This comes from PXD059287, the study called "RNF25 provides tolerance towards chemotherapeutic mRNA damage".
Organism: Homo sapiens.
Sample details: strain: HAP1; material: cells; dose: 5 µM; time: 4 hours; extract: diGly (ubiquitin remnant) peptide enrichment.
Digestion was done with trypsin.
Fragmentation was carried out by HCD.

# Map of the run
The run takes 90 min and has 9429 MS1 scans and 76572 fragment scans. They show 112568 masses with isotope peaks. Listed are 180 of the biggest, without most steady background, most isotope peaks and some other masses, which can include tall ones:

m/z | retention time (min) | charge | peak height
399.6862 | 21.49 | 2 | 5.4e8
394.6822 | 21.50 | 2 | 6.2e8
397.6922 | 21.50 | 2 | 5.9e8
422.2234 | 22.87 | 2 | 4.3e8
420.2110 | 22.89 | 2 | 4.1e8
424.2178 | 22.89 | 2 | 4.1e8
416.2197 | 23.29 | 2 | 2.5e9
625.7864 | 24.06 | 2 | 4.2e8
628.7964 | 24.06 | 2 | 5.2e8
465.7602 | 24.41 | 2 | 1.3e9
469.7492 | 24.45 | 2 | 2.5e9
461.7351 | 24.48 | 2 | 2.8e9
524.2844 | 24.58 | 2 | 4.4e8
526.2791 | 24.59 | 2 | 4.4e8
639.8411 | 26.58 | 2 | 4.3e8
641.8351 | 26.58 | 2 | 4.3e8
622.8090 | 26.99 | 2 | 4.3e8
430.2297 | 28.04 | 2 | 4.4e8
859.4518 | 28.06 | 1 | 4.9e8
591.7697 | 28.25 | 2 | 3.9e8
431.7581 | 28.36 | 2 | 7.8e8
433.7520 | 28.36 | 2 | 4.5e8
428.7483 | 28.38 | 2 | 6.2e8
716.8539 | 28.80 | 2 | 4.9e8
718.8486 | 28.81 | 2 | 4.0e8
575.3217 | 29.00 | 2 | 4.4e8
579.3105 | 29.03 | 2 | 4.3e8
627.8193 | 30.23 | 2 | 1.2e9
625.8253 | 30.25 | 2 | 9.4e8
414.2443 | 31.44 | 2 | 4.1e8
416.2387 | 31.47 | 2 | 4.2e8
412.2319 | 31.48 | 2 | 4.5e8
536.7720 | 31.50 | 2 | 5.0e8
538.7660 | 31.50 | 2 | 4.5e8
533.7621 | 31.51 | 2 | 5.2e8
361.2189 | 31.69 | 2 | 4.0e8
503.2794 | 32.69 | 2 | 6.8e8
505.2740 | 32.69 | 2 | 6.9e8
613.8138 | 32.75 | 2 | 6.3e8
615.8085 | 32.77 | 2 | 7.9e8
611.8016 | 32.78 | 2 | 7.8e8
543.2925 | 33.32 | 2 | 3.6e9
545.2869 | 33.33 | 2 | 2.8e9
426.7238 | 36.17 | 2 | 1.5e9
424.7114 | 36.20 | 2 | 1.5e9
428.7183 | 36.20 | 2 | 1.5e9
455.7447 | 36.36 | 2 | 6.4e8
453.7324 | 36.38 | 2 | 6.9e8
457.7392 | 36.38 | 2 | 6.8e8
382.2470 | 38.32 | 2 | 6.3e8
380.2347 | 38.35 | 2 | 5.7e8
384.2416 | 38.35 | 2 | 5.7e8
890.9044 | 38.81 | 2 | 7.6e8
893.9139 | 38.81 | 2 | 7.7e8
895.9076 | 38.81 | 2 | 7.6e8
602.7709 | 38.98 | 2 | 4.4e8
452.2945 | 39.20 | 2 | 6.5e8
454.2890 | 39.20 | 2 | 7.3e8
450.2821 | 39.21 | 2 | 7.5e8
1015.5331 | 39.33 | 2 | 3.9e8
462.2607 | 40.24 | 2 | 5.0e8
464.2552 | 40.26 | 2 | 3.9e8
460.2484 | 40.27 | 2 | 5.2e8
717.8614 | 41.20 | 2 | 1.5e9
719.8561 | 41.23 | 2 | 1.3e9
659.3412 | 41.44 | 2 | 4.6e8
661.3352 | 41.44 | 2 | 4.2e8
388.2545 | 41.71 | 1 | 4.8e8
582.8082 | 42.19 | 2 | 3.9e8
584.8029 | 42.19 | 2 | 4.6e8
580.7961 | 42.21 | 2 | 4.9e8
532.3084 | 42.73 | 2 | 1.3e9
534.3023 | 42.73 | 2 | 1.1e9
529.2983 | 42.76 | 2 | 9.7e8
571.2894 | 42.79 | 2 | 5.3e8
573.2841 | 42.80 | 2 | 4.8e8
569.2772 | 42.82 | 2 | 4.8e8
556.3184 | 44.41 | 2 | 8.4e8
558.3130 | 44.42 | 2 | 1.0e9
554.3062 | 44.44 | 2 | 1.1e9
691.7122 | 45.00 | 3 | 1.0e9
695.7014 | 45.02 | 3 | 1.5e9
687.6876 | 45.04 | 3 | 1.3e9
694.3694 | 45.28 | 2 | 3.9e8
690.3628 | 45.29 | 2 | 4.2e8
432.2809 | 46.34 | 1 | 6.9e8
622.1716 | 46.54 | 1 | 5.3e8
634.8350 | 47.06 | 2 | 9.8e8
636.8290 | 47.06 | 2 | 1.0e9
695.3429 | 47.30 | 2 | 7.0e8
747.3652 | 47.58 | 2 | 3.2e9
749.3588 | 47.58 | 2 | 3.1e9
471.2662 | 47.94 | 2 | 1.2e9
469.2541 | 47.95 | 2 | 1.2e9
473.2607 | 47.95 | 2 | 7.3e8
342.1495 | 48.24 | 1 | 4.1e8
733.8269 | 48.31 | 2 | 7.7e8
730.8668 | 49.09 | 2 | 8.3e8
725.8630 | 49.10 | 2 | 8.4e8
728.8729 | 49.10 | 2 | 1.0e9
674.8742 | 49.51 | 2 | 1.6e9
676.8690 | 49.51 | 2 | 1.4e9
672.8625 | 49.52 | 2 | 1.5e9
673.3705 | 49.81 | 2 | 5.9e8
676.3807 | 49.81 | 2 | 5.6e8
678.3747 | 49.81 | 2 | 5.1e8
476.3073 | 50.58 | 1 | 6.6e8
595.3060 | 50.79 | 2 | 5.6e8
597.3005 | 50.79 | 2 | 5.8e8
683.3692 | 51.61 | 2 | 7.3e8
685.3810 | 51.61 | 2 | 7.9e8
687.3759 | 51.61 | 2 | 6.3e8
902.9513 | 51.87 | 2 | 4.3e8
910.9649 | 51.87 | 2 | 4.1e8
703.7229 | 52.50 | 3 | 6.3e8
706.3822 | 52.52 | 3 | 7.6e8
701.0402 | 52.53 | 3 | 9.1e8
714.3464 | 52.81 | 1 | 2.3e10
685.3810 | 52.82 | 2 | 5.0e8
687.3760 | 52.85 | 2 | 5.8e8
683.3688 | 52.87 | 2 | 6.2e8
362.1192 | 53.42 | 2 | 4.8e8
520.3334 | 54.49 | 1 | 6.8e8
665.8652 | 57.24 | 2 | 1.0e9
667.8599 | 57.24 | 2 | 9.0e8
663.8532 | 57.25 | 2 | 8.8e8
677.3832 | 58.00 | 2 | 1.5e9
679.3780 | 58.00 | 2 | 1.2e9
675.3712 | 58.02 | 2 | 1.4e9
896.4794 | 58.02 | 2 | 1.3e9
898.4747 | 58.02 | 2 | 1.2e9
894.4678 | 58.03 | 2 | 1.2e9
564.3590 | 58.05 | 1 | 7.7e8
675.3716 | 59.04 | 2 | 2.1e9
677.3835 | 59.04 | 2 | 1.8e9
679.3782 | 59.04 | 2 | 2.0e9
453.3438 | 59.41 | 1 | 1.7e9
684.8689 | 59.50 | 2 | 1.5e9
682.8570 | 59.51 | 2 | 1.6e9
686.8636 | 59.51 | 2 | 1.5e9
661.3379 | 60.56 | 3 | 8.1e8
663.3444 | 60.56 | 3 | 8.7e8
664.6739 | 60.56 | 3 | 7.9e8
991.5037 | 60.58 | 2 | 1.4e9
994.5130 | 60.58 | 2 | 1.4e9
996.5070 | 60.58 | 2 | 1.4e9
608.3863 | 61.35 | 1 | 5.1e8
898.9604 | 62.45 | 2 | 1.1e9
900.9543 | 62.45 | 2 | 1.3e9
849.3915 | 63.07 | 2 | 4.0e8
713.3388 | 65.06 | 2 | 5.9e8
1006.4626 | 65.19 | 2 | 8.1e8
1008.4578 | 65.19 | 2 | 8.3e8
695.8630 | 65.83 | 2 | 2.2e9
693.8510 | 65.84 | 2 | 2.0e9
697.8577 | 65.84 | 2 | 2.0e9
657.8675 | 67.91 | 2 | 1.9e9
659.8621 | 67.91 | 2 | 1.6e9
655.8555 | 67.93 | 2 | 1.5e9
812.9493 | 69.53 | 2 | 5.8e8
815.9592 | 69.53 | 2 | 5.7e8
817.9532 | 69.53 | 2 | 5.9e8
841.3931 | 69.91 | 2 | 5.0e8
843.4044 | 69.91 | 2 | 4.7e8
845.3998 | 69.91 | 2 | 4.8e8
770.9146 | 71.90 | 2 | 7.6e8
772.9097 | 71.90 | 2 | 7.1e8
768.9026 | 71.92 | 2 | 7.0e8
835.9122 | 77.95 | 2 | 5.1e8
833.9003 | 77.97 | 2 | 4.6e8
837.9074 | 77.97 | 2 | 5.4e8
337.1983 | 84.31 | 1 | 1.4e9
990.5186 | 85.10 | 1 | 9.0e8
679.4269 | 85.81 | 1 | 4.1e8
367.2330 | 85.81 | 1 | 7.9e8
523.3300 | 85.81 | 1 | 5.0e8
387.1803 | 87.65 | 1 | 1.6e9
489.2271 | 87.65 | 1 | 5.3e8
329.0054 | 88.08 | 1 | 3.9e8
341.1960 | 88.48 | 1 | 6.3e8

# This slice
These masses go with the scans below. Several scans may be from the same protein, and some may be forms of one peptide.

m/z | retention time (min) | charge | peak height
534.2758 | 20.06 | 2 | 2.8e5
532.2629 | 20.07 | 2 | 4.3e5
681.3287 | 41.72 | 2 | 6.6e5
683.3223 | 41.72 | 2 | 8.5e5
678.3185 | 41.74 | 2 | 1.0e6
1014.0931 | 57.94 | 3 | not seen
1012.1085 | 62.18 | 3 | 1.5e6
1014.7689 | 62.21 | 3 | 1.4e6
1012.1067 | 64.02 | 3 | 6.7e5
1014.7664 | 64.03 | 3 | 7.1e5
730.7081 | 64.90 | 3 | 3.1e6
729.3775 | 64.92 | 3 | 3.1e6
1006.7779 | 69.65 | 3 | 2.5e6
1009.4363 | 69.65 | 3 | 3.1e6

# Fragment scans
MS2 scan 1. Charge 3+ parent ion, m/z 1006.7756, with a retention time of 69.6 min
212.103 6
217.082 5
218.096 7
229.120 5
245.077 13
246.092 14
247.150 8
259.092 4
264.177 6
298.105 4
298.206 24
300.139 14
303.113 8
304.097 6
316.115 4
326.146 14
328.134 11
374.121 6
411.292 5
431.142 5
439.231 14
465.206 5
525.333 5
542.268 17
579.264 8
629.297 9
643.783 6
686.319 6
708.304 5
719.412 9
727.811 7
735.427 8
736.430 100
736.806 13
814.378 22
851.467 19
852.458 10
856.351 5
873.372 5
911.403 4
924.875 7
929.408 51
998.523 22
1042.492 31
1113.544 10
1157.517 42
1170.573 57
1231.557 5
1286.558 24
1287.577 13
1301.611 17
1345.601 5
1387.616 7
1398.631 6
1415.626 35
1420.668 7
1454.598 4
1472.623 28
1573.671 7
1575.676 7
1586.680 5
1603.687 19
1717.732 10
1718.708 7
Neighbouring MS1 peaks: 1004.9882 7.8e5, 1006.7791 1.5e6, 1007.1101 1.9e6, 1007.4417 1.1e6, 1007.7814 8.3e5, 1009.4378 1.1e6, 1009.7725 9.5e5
Fragment annotation:
298.206,y2+
411.292,y3+
525.333,y4+
736.430,y6+
998.523,y8+
1113.544,y9+
1170.573,y10+
1301.611,y11+
264.177,b2+
542.268,b4+
629.297,b5+
686.319,b6+
814.378,b7+
929.408,b8+
465.206,b8++
1042.492,b9+
1157.517,b10+
579.264,b10++
1286.558,b11+
643.783,b11++
708.304,b12++
1472.623,b13+
736.806,b13++
924.875,b16++
719.412,y6-NH3+
1398.631,y12-NH3+
1586.680,y14-NH3+
247.150,b2-NH3+
911.403,b8-H2O+
1454.598,b13-H2O+
727.811,b13-H2O++
212.103,internal PN
217.082,internal DE-CO
218.096,internal MN-CO
229.120,internal DL
245.077,internal DE
246.092,internal MN
259.092,internal EE
298.105,internal EEG-H2O
303.113,internal GMN
304.097,internal MGD
316.115,internal EEG
326.146,internal PNN
374.121,internal DEE
431.142,internal DEEG
439.231,internal PNNI
Best candidate: TR[Label:13C(6)]YDSGQDLDEEGMNMGDFDPNNIFK[Label:2H(4)] (confidence 99%)

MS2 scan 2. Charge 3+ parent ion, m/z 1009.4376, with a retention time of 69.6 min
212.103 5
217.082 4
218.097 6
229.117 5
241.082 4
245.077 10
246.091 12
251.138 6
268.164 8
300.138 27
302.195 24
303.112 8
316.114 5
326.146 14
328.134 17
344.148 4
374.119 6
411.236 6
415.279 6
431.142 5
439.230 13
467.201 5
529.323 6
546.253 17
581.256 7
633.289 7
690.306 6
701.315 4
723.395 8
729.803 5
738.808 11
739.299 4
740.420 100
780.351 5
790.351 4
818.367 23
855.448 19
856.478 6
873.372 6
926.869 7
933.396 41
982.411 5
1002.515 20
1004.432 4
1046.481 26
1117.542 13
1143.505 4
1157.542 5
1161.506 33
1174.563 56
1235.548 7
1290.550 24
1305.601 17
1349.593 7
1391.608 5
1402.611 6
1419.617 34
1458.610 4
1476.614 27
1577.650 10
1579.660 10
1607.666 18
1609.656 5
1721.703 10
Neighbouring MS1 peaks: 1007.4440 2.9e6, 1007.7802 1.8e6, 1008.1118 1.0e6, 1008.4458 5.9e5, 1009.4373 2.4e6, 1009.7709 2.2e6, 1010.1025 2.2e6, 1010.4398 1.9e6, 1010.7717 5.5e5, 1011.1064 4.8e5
Fragment annotation:
302.195,y2+
415.279,y3+
529.323,y4+
740.420,y6+
855.448,y7+
1002.515,y8+
1117.542,y9+
1174.563,y10+
1305.601,y11+
268.164,b2+
546.253,b4+
633.289,b5+
690.306,b6+
818.367,b7+
933.396,b8+
467.201,b8++
1046.481,b9+
1161.506,b10+
581.256,b10++
1290.550,b11+
1476.614,b13+
738.808,b13++
1607.666,b14+
1721.703,b15+
926.869,b16++
723.395,y6-NH3+
1157.542,y10-NH3+
1402.611,y12-NH3+
701.315,y12-H2O++
251.138,b2-NH3+
1143.505,b10-H2O+
1458.610,b13-H2O+
729.803,b13-H2O++
1579.660,a14+
212.103,internal PN
217.082,internal DE-CO
218.097,internal MN-CO
229.117,internal DL
245.077,internal DE
246.091,internal MN
303.112,internal GMN
316.114,internal EEG
326.146,internal PNN
344.148,internal DLD
374.119,internal DEE
431.142,internal DEEG
439.230,internal PNNI
Best candidate: TR[Label:13C(6)15N(4)]YDSGQDLDEEGMNMGDFDPNNIFK[Label:13C(6)15N(2)] (confidence 99%)

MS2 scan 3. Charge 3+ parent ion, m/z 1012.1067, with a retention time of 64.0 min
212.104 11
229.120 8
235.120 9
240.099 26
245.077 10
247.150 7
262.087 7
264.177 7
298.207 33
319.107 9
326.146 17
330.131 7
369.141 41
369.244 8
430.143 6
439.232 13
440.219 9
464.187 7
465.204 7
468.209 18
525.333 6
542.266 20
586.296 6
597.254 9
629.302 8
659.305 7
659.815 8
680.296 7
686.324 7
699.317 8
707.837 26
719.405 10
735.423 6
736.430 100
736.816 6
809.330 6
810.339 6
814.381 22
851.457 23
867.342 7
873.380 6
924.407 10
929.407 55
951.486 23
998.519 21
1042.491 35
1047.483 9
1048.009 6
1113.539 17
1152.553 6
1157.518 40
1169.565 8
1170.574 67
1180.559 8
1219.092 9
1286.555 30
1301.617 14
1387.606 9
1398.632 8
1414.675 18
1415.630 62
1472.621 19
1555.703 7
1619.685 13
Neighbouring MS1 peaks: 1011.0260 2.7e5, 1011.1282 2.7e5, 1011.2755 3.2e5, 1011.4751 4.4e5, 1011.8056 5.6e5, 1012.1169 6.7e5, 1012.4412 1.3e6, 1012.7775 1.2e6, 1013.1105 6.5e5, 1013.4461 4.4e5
Against scan 1, the neutral mass is about 15.99 Da heavier. Shared peaks include scan 1's b13++, y2+, y4+, y6+, y8+, y9+, y10+ and y11+.
Fragment annotation:
298.207,y2+
525.333,y4+
736.430,y6+
851.457,y7+
998.519,y8+
1113.539,y9+
1170.574,y10+
1301.617,y11+
264.177,b2+
542.266,b4+
629.302,b5+
686.324,b6+
814.381,b7+
929.407,b8+
465.204,b8++
1042.491,b9+
1157.518,b10+
1286.555,b11+
1415.630,b12+
1472.621,b13+
736.816,b13++
1619.685,b14+
810.339,b14++
867.342,b15++
719.405,y6-NH3+
1152.553,y10-H2O+
1398.632,y12-NH3+
699.317,y12-H2O++
247.150,b2-NH3+
1387.606,a12+
212.104,internal PN
229.120,internal DL
245.077,internal DE
262.087,internal M[Oxidation]N
319.107,internal GM[Oxidation]N
326.146,internal PNN
439.232,internal PNNI
586.296,internal PNNIF
Best candidate: TR[Label:13C(6)]YDSGQDLDEEGM[Oxidation]NMGDFDPNNIFK[Label:2H(4)] (confidence 99%)

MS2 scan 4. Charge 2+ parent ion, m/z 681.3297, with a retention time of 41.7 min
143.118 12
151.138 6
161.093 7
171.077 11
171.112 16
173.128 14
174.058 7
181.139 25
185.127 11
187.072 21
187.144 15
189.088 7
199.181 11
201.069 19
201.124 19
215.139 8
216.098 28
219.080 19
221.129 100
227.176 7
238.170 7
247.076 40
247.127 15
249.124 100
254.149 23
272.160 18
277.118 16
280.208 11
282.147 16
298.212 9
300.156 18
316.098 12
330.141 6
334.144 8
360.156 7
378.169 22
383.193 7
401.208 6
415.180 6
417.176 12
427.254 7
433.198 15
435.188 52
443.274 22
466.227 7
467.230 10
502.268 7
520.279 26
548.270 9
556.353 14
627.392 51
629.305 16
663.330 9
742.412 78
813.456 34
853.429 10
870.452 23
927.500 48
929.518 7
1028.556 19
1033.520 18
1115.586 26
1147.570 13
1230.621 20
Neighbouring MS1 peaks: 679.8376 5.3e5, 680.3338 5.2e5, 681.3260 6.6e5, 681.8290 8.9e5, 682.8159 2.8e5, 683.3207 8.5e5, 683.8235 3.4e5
Fragment annotation:
181.139,y1+
280.208,y2+
443.274,y3+
556.353,y4+
627.392,y5+
742.412,y6+
813.456,y7+
927.500,y8+
1028.556,y9+
1115.586,y10+
1230.621,y11+
247.076,b2+
316.098,b3-H2O+
219.080,a2+
300.156,internal DAL
Best candidate: MDSTNADALYVR[Label:13C(6)] (confidence 99%)

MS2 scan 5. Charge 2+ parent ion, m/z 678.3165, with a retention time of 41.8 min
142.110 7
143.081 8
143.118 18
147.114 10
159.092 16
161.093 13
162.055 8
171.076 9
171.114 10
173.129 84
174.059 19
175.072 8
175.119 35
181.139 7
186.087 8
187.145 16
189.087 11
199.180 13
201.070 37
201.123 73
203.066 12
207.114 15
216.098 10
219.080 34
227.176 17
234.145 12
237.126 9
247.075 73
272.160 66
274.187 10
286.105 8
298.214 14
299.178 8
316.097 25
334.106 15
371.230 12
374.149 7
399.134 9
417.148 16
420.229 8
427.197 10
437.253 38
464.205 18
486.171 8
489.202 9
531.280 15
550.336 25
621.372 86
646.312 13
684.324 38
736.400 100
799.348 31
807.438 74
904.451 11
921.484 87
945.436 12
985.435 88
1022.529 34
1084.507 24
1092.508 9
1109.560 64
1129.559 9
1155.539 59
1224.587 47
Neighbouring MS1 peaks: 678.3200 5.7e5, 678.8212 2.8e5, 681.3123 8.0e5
Against scan 4, the neutral mass is about 6.03 Da lighter. Recurring here: scan 4's b2+. Moved by the same mass: that scan's y2+ to 274.187, y3+ to 437.253, y4+ to 550.336, y5+ to 621.372, y6+ to 736.400.
Fragment annotation:
175.119,y1+
274.187,y2+
437.253,y3+
550.336,y4+
621.372,y5+
736.400,y6+
807.438,y7+
921.484,y8+
1022.529,y9+
1109.560,y10+
1224.587,y11+
247.075,b2+
334.106,b3+
420.229,y3-NH3+
904.451,y8-NH3+
316.097,b3-H2O+
417.148,b4-H2O+
219.080,a2+
161.093,internal ST-CO
171.076,internal ST-H2O
175.072,internal DS-CO
186.087,internal NA
189.087,internal ST
203.066,internal DS
216.098,internal TN
Best candidate: MDSTNADALYVR (confidence 99%)

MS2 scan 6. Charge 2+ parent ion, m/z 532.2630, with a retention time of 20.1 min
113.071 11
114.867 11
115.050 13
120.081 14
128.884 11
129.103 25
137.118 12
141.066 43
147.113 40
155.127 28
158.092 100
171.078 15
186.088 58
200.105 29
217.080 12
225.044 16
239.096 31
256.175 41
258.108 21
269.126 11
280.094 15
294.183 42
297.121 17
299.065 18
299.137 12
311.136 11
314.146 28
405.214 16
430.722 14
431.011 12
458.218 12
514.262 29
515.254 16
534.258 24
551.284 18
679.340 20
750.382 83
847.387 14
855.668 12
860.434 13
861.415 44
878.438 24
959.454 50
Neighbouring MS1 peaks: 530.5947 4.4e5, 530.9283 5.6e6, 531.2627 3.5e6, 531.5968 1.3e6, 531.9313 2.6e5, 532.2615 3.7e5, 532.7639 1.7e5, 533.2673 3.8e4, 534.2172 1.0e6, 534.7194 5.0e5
Fragment annotation:
147.113,y1+
294.183,y2+
551.284,y4+
679.340,y5+
750.382,y6+
878.438,y7+
186.088,b2+
314.146,b3+
129.103,y1-H2O+
405.214,y3-H2O+
534.258,y4-NH3+
860.434,y7-H2O+
861.415,y7-NH3+
430.722,y7-H2O++
297.121,b3-NH3+
158.092,a2+
200.105,internal AQ
258.108,internal QE
120.081,imm. F
Best candidate: NAQAQQEFK (confidence 99%)

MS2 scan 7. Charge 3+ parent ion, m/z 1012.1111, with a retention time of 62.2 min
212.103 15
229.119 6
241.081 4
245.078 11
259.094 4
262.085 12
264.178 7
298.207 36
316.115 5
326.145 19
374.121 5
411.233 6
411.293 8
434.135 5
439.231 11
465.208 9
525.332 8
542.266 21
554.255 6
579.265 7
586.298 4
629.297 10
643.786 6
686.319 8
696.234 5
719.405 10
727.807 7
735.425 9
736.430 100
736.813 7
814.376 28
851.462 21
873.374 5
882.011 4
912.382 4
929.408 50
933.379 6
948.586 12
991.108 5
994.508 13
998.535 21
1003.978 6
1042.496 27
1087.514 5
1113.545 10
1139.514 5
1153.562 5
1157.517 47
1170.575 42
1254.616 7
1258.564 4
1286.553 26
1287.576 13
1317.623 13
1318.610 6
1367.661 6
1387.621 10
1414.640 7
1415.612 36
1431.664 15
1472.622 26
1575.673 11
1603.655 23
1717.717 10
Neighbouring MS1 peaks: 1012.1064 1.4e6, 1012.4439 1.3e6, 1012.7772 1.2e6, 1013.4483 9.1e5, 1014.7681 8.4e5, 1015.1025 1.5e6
Same precursor as scan 3, but 2 min earlier. A modification may sit on another residue here, which would move the fragments between the two sites. The peaks in common include that scan's b13++, y2+, y4+, y6+, y7+, y8+, y9+ and y10+.
Fragment annotation:
298.207,y2+
411.293,y3+
525.332,y4+
736.430,y6+
851.462,y7+
998.535,y8+
1113.545,y9+
1170.575,y10+
1317.623,y11+
1431.664,y12+
264.178,b2+
542.266,b4+
629.297,b5+
686.319,b6+
814.376,b7+
929.408,b8+
465.208,b8++
1042.496,b9+
1157.517,b10+
579.265,b10++
1286.553,b11+
643.786,b11++
1415.612,b12+
1472.622,b13+
736.813,b13++
1603.655,b14+
1717.717,b15+
719.405,y6-NH3+
1153.562,y10-NH3+
1367.661,y12-CH4SO+
1414.640,y12-NH3+
912.382,b8-NH3+
1139.514,b10-H2O+
727.807,b13-H2O++
1258.564,a11+
1575.673,a14+
212.103,internal PN
229.119,internal DL
241.081,internal EE-H2O
245.078,internal DE
259.094,internal EE
262.085,internal NM[Oxidation]
316.115,internal EEG
326.145,internal PNN
374.121,internal DEE
434.135,internal NM[Oxidation]GD
439.231,internal PNNI
586.298,internal PNNIF
Best candidate: TR[Label:13C(6)]YDSGQDLDEEGMNM[Oxidation]GDFDPNNIFK[Label:2H(4)] (confidence 99%)

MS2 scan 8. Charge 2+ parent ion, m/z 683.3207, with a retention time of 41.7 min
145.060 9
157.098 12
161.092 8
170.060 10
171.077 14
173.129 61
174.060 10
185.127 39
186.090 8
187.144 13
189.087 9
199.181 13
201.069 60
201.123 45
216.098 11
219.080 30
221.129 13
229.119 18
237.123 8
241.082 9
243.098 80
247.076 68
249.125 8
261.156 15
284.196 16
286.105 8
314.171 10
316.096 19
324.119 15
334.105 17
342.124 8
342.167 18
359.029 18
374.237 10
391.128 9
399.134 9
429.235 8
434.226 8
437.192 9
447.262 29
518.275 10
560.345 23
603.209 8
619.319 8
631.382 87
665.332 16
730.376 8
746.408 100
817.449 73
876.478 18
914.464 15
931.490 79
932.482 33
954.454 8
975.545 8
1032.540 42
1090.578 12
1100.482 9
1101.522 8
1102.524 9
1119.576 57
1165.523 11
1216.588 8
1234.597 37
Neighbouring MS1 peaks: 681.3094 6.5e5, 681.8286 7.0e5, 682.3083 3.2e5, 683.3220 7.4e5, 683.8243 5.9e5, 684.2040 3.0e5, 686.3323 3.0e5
Against scan 5, the neutral mass is about 10.01 Da heavier. The peaks in common include scan 5's b2+ and b3+. Moved by the same mass: scan 5's y1+ to 185.127, y2+ to 284.196, y3+ to 447.262, y4+ to 560.345, y5+ to 631.382.
Fragment annotation:
185.127,y1+
284.196,y2+
447.262,y3+
560.345,y4+
631.382,y5+
746.408,y6+
817.449,y7+
931.490,y8+
1032.540,y9+
1119.576,y10+
1234.597,y11+
247.076,b2+
334.105,b3+
914.464,y8-NH3+
1216.588,y11-H2O+
316.096,b3-H2O+
603.209,b6-NH3+
219.080,a2+
161.092,internal ST-CO
171.077,internal ST-H2O
186.090,internal NA
189.087,internal ST
216.098,internal TN
Best candidate: MDSTNADALYVR[Label:13C(6)15N(4)] (confidence 99%)

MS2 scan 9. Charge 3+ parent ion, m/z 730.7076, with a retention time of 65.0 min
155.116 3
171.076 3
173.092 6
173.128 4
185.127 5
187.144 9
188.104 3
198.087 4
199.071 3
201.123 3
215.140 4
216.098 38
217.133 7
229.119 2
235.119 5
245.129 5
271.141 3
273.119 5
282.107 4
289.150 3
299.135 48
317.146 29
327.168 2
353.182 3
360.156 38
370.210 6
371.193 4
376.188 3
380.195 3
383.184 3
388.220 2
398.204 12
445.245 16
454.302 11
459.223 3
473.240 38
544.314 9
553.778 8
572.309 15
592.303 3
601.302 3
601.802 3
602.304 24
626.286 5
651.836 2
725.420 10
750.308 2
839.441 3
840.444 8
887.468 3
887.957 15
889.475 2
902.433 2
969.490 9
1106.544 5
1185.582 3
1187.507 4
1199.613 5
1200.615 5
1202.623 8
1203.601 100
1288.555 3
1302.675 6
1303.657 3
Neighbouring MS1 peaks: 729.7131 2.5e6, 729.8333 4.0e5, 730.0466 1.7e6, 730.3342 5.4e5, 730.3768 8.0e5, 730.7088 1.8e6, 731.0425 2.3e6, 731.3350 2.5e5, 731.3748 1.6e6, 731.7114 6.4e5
Fragment annotation:
185.127,y1+
454.302,y4+
725.420,y7+
840.444,y8+
969.490,y9+
1106.544,y10+
553.778,y10++
1203.601,y11+
602.304,y11++
1302.675,y12+
651.836,y12++
887.957,y16++
216.098,b2+
317.146,b3+
1185.582,y11-H2O+
198.087,b2-H2O+
199.071,b2-NH3+
299.135,b3-H2O+
398.204,b4-H2O+
188.104,a2+
289.150,a3+
173.128,internal TV-CO
201.123,internal TV
217.133,internal PF-CO
229.119,internal DL
235.119,internal PH
245.129,internal PF
360.156,internal PFD
371.193,internal GVDV
376.188,internal FDL
445.245,internal TVPF
459.223,internal VPFD
473.240,internal PFDL
572.309,internal PFDLV
Best candidate: TNTVPFDLVPHEDGVDVAVR[Label:13C(6)15N(4)] (confidence 99%)

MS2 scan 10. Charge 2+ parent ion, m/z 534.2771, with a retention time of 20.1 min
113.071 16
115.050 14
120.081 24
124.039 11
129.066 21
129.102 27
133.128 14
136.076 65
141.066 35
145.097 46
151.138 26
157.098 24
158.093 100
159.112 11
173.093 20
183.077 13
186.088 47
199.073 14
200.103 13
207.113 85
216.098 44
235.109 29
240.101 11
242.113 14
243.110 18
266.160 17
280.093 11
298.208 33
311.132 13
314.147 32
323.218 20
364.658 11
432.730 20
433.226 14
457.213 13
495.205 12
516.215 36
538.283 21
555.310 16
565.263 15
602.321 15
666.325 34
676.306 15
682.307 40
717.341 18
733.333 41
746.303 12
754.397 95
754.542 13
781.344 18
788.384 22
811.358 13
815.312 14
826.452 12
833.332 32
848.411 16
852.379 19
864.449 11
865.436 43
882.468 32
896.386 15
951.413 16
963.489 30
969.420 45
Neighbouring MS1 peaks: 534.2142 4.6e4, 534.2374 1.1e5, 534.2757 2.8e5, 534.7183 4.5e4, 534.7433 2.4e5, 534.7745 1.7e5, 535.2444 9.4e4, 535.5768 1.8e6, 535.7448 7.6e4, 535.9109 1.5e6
Compared with scan 6, the neutral mass is about 4.03 Da heavier. The peaks in common include scan 6's b2+ and b3+. Shifted by that mass: scan 6's y1+ to 151.138, y2+ to 298.208, y4+ to 555.310, y6+ to 754.397, y7+ to 882.468.
Fragment annotation:
151.138,y1+
298.208,y2+
555.310,y4+
754.397,y6+
882.468,y7+
186.088,b2+
314.147,b3+
133.128,y1-H2O+
538.283,y4-NH3+
864.449,y7-H2O+
865.436,y7-NH3+
432.730,y7-H2O++
433.226,y7-NH3++
158.093,a2+
120.081,imm. F
Best candidate: NAQAQQEFK[Label:2H(4)] (confidence 99%)

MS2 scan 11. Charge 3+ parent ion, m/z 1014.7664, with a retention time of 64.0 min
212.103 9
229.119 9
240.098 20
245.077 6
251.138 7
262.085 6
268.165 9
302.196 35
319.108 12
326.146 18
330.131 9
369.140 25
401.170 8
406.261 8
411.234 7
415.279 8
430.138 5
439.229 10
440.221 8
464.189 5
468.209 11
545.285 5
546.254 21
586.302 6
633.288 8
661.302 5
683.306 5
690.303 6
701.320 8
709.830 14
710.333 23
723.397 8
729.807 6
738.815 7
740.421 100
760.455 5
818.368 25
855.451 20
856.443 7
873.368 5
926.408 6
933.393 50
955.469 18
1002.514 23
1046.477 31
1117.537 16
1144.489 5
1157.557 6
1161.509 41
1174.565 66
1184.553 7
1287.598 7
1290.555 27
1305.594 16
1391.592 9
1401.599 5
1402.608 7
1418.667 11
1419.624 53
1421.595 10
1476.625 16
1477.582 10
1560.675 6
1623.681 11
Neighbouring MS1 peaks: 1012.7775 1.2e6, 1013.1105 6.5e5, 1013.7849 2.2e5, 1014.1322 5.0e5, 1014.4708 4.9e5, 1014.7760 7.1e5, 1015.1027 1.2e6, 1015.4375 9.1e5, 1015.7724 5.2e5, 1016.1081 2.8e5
Relative to scan 2, the neutral mass is about 15.99 Da heavier. Recurring here: scan 2's y2+, y3+, y6+, y7+, y8+, y9+, y10+ and y11+.
Fragment annotation:
302.196,y2+
415.279,y3+
740.421,y6+
855.451,y7+
1002.514,y8+
1117.537,y9+
1174.565,y10+
1305.594,y11+
710.333,y12++
1623.681,y14+
268.165,b2+
546.254,b4+
633.288,b5+
690.303,b6+
818.368,b7+
933.393,b8+
1046.477,b9+
1161.509,b10+
1290.555,b11+
1476.625,b13+
738.815,b13++
723.397,y6-NH3+
1287.598,y11-H2O+
1402.608,y12-NH3+
701.320,y12-H2O++
251.138,b2-NH3+
401.170,b7-NH3++
1144.489,b10-NH3+
1401.599,b12-H2O+
729.807,b13-H2O++
212.103,internal PN
229.119,internal DL
245.077,internal DE
262.085,internal M[Oxidation]N
319.108,internal GM[Oxidation]N
326.146,internal PNN
439.229,internal PNNI
586.302,internal PNNIF
Best candidate: TR[Label:13C(6)15N(4)]YDSGQDLDEEGM[Oxidation]NMGDFDPNNIFK[Label:13C(6)15N(2)] (confidence 85%); alternatively TR[Label:13C(6)15N(4)]YDSGQDLDEEGMNM[Oxidation]GDFDPNNIFK[Label:13C(6)15N(2)] (confidence 15%)
The fragments leave the site open.

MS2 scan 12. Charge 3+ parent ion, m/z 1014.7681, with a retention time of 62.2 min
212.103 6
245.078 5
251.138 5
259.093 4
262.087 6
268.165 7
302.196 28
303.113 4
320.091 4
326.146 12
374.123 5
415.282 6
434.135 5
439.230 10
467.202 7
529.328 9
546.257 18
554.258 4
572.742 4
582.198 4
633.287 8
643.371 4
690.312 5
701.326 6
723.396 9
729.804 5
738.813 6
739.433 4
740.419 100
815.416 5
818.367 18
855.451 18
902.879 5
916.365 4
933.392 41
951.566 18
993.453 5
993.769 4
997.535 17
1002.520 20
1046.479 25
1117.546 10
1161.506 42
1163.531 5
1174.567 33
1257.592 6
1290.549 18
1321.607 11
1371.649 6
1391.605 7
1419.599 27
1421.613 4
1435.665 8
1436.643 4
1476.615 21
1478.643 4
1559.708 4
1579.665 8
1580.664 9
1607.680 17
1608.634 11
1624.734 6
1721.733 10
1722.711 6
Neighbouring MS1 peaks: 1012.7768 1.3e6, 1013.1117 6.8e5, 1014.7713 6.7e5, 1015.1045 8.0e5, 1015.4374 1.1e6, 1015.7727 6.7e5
Same precursor as scan 11, but 2 min earlier. A modification may sit on another residue here, which would move the fragments between the two sites. Recurring here: that scan's b13++, y2+, y3+, y6+, y7+, y8+, y9+ and y10+.
Fragment annotation:
302.196,y2+
415.282,y3+
529.328,y4+
643.371,y5+
740.419,y6+
855.451,y7+
1002.520,y8+
1117.546,y9+
1174.567,y10+
1321.607,y11+
1435.665,y12+
268.165,b2+
546.257,b4+
633.287,b5+
690.312,b6+
818.367,b7+
933.392,b8+
467.202,b8++
1046.479,b9+
1161.506,b10+
1290.549,b11+
1419.599,b12+
1476.615,b13+
738.813,b13++
1607.680,b14+
723.396,y6-NH3+
1371.649,y12-CH4SO+
1559.708,y14-CH4SO+
251.138,b2-NH3+
916.365,b8-NH3+
572.742,b10-NH3++
729.804,b13-H2O++
1391.605,a12+
1579.665,a14+
212.103,internal PN
245.078,internal DE
259.093,internal EE
262.087,internal NM[Oxidation]
303.113,internal GMN
320.091,internal M[Oxidation]GD
326.146,internal PNN
374.123,internal DEE
434.135,internal NM[Oxidation]GD
439.230,internal PNNI
1580.664,a14+ iso1
Best candidate: TR[Label:13C(6)15N(4)]YDSGQDLDEEGMNM[Oxidation]GDFDPNNIFK[Label:13C(6)15N(2)] (confidence 98%)

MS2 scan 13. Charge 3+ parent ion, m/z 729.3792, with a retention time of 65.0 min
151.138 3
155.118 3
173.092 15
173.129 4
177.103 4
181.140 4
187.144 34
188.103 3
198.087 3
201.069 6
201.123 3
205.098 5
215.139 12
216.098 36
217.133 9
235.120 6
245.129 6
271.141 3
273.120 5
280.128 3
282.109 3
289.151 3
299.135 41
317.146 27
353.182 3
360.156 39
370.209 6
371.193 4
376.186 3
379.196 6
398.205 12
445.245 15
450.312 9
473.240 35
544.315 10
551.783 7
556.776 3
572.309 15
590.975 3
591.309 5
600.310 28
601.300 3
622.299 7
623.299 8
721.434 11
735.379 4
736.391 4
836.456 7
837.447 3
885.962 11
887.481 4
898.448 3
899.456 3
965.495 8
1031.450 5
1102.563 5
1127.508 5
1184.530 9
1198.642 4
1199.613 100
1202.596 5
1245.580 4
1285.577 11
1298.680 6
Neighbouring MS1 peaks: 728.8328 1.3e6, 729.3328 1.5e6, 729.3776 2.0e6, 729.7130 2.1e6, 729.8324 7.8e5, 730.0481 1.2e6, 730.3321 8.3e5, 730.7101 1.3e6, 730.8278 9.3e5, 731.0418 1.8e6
Against scan 9, the neutral mass is about 3.99 Da lighter. The peaks in common include that scan's b2+ and b3+. Moved by the same mass: that scan's y1+ to 181.140, y4+ to 450.312, y7+ to 721.434, y8+ to 836.456, y9+ to 965.495.
Fragment annotation:
181.140,y1+
450.312,y4+
721.434,y7+
836.456,y8+
965.495,y9+
1102.563,y10+
551.783,y10++
1199.613,y11+
600.310,y11++
1298.680,y12+
885.962,y16++
216.098,b2+
317.146,b3+
591.309,y11-H2O++
198.087,b2-H2O+
299.135,b3-H2O+
398.205,b4-H2O+
188.103,a2+
289.151,a3+
173.129,internal TV-CO
201.123,internal TV
217.133,internal PF-CO
235.120,internal PH
245.129,internal PF
360.156,internal PFD
371.193,internal GVDV
376.186,internal FDL
445.245,internal TVPF
473.240,internal PFDL
572.309,internal PFDLV
Best candidate: TNTVPFDLVPHEDGVDVAVR[Label:13C(6)] (confidence 99%)

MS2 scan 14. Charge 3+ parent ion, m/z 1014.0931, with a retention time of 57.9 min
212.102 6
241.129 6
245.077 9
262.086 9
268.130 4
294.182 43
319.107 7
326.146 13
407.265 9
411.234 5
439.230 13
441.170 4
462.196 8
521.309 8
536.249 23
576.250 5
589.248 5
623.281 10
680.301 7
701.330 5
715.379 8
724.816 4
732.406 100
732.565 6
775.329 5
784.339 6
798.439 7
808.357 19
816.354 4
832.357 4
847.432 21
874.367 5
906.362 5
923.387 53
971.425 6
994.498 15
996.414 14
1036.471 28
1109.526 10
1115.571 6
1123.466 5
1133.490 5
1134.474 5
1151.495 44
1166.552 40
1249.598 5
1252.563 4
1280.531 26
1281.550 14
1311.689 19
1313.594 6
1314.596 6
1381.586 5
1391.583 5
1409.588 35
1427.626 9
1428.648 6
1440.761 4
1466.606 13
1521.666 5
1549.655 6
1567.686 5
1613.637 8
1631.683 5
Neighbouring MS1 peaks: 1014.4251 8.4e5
Fragment annotation:
294.182,y2+
407.265,y3+
521.309,y4+
732.406,y6+
847.432,y7+
994.498,y8+
1109.526,y9+
1166.552,y10+
1313.594,y11+
1427.626,y12+
1631.683,y14+
816.354,y14++
536.249,b4+
623.281,b5+
680.301,b6+
808.357,b7+
923.387,b8+
462.196,b8++
1036.471,b9+
1151.495,b10+
576.250,b10++
1280.531,b11+
1409.588,b12+
1466.606,b13+
1613.637,b14+
715.379,y6-NH3+
1567.686,y14-CH4SO+
241.129,b2-NH3+
906.362,b8-NH3+
1133.490,b10-H2O+
1134.474,b10-NH3+
1391.583,b12-H2O+
1381.586,a12+
212.102,internal PN
245.077,internal DE
262.086,internal M[Oxidation]N
319.107,internal GM[Oxidation]N
326.146,internal PNN
439.230,internal PNNI
441.170,internal DPNN
1314.596,y11+ iso1
Best candidate: TRYDSGQDLDEEGM[Oxidation]NM[Oxidation]GDFDPNNIFK (confidence 99%)

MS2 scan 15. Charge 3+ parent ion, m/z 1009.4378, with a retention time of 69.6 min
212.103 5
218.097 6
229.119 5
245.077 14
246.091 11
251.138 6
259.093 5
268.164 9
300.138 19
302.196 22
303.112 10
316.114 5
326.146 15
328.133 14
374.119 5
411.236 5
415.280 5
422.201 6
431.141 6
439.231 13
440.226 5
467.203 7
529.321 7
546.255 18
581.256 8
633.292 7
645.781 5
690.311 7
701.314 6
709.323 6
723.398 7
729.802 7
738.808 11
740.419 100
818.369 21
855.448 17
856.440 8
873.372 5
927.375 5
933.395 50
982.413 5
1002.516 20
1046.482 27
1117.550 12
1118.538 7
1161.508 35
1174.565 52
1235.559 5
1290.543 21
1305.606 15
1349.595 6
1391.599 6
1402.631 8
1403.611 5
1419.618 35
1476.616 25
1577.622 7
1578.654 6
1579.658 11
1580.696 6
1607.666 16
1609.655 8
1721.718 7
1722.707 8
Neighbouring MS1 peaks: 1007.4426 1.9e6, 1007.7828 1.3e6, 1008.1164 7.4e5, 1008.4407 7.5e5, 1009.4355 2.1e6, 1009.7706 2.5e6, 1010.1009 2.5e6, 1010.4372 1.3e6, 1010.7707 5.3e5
Same precursor as scan 2 and at about the same time. Recurring here: that scan's y3+, y4+, y6+, y7+, y8+, y9+, y10+ and y11+.
Fragment annotation:
302.196,y2+
415.280,y3+
529.321,y4+
740.419,y6+
855.448,y7+
1002.516,y8+
1117.550,y9+
1174.565,y10+
1305.606,y11+
268.164,b2+
546.255,b4+
633.292,b5+
690.311,b6+
818.369,b7+
933.395,b8+
467.203,b8++
1046.482,b9+
1161.508,b10+
581.256,b10++
1290.543,b11+
645.781,b11++
1476.616,b13+
738.808,b13++
1607.666,b14+
1721.718,b15+
723.398,y6-NH3+
1402.631,y12-NH3+
982.413,y17-NH3++
251.138,b2-NH3+
729.802,b13-H2O++
1579.658,a14+
212.103,internal PN
218.097,internal MN-CO
229.119,internal DL
245.077,internal DE
246.091,internal MN
259.093,internal EE
303.112,internal GMN
316.114,internal EEG
326.146,internal PNN
374.119,internal DEE
431.141,internal DEEG
439.231,internal PNNI
1722.707,b15+ iso1
Best candidate: TR[Label:13C(6)15N(4)]YDSGQDLDEEGMNMGDFDPNNIFK[Label:13C(6)15N(2)] (confidence 99%)

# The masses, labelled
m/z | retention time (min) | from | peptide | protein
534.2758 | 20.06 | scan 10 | NAQAQQEFK[Label:2H(4)] | DNAJC7
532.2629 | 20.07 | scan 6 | NAQAQQEFK | DNAJC7
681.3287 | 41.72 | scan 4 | MDSTNADALYVR[Label:13C(6)] | DNAJC7
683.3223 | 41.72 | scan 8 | MDSTNADALYVR[Label:13C(6)15N(4)] | DNAJC7
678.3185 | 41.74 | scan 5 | MDSTNADALYVR | DNAJC7
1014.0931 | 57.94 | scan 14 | TRYDSGQDLDEEGM[Oxidation]NM[Oxidation]GDFDPNNIFK | DNAJC7
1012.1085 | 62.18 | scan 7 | TR[Label:13C(6)]YDSGQDLDEEGMNM[Oxidation]GDFDPNNIFK[Label:2H(4)] | DNAJC7
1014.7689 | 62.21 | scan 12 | TR[Label:13C(6)15N(4)]YDSGQDLDEEGMNM[Oxidation]GDFDPNNIFK[Label:13C(6)15N(2)] | DNAJC7
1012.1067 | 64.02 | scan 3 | TR[Label:13C(6)]YDSGQDLDEEGM[Oxidation]NMGDFDPNNIFK[Label:2H(4)] | DNAJC7
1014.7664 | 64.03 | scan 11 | TR[Label:13C(6)15N(4)]YDSGQDLDEEGM[Oxidation]NMGDFDPNNIFK[Label:13C(6)15N(2)] (site uncertain) | DNAJC7
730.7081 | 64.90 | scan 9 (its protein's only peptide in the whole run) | TNTVPFDLVPHEDGVDVAVR[Label:13C(6)15N(4)] | MUL1 (rests on one peptide)
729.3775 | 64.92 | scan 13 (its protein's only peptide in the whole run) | TNTVPFDLVPHEDGVDVAVR[Label:13C(6)] | MUL1 (rests on one peptide)
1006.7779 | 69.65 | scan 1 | TR[Label:13C(6)]YDSGQDLDEEGMNMGDFDPNNIFK[Label:2H(4)] | DNAJC7
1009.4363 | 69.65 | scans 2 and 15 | TR[Label:13C(6)15N(4)]YDSGQDLDEEGMNMGDFDPNNIFK[Label:13C(6)15N(2)] | DNAJC7

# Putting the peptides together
- Scans 1, 2, 3, 4, 5, 6, 7, 8, 10, 11, 12, 14 and 15: 3 peptides of DnaJ homolog subfamily C member 7 (DNAJC7, Q99615). These scans cover residues 129-137, 205-216 and 445-470 of its 494 residues.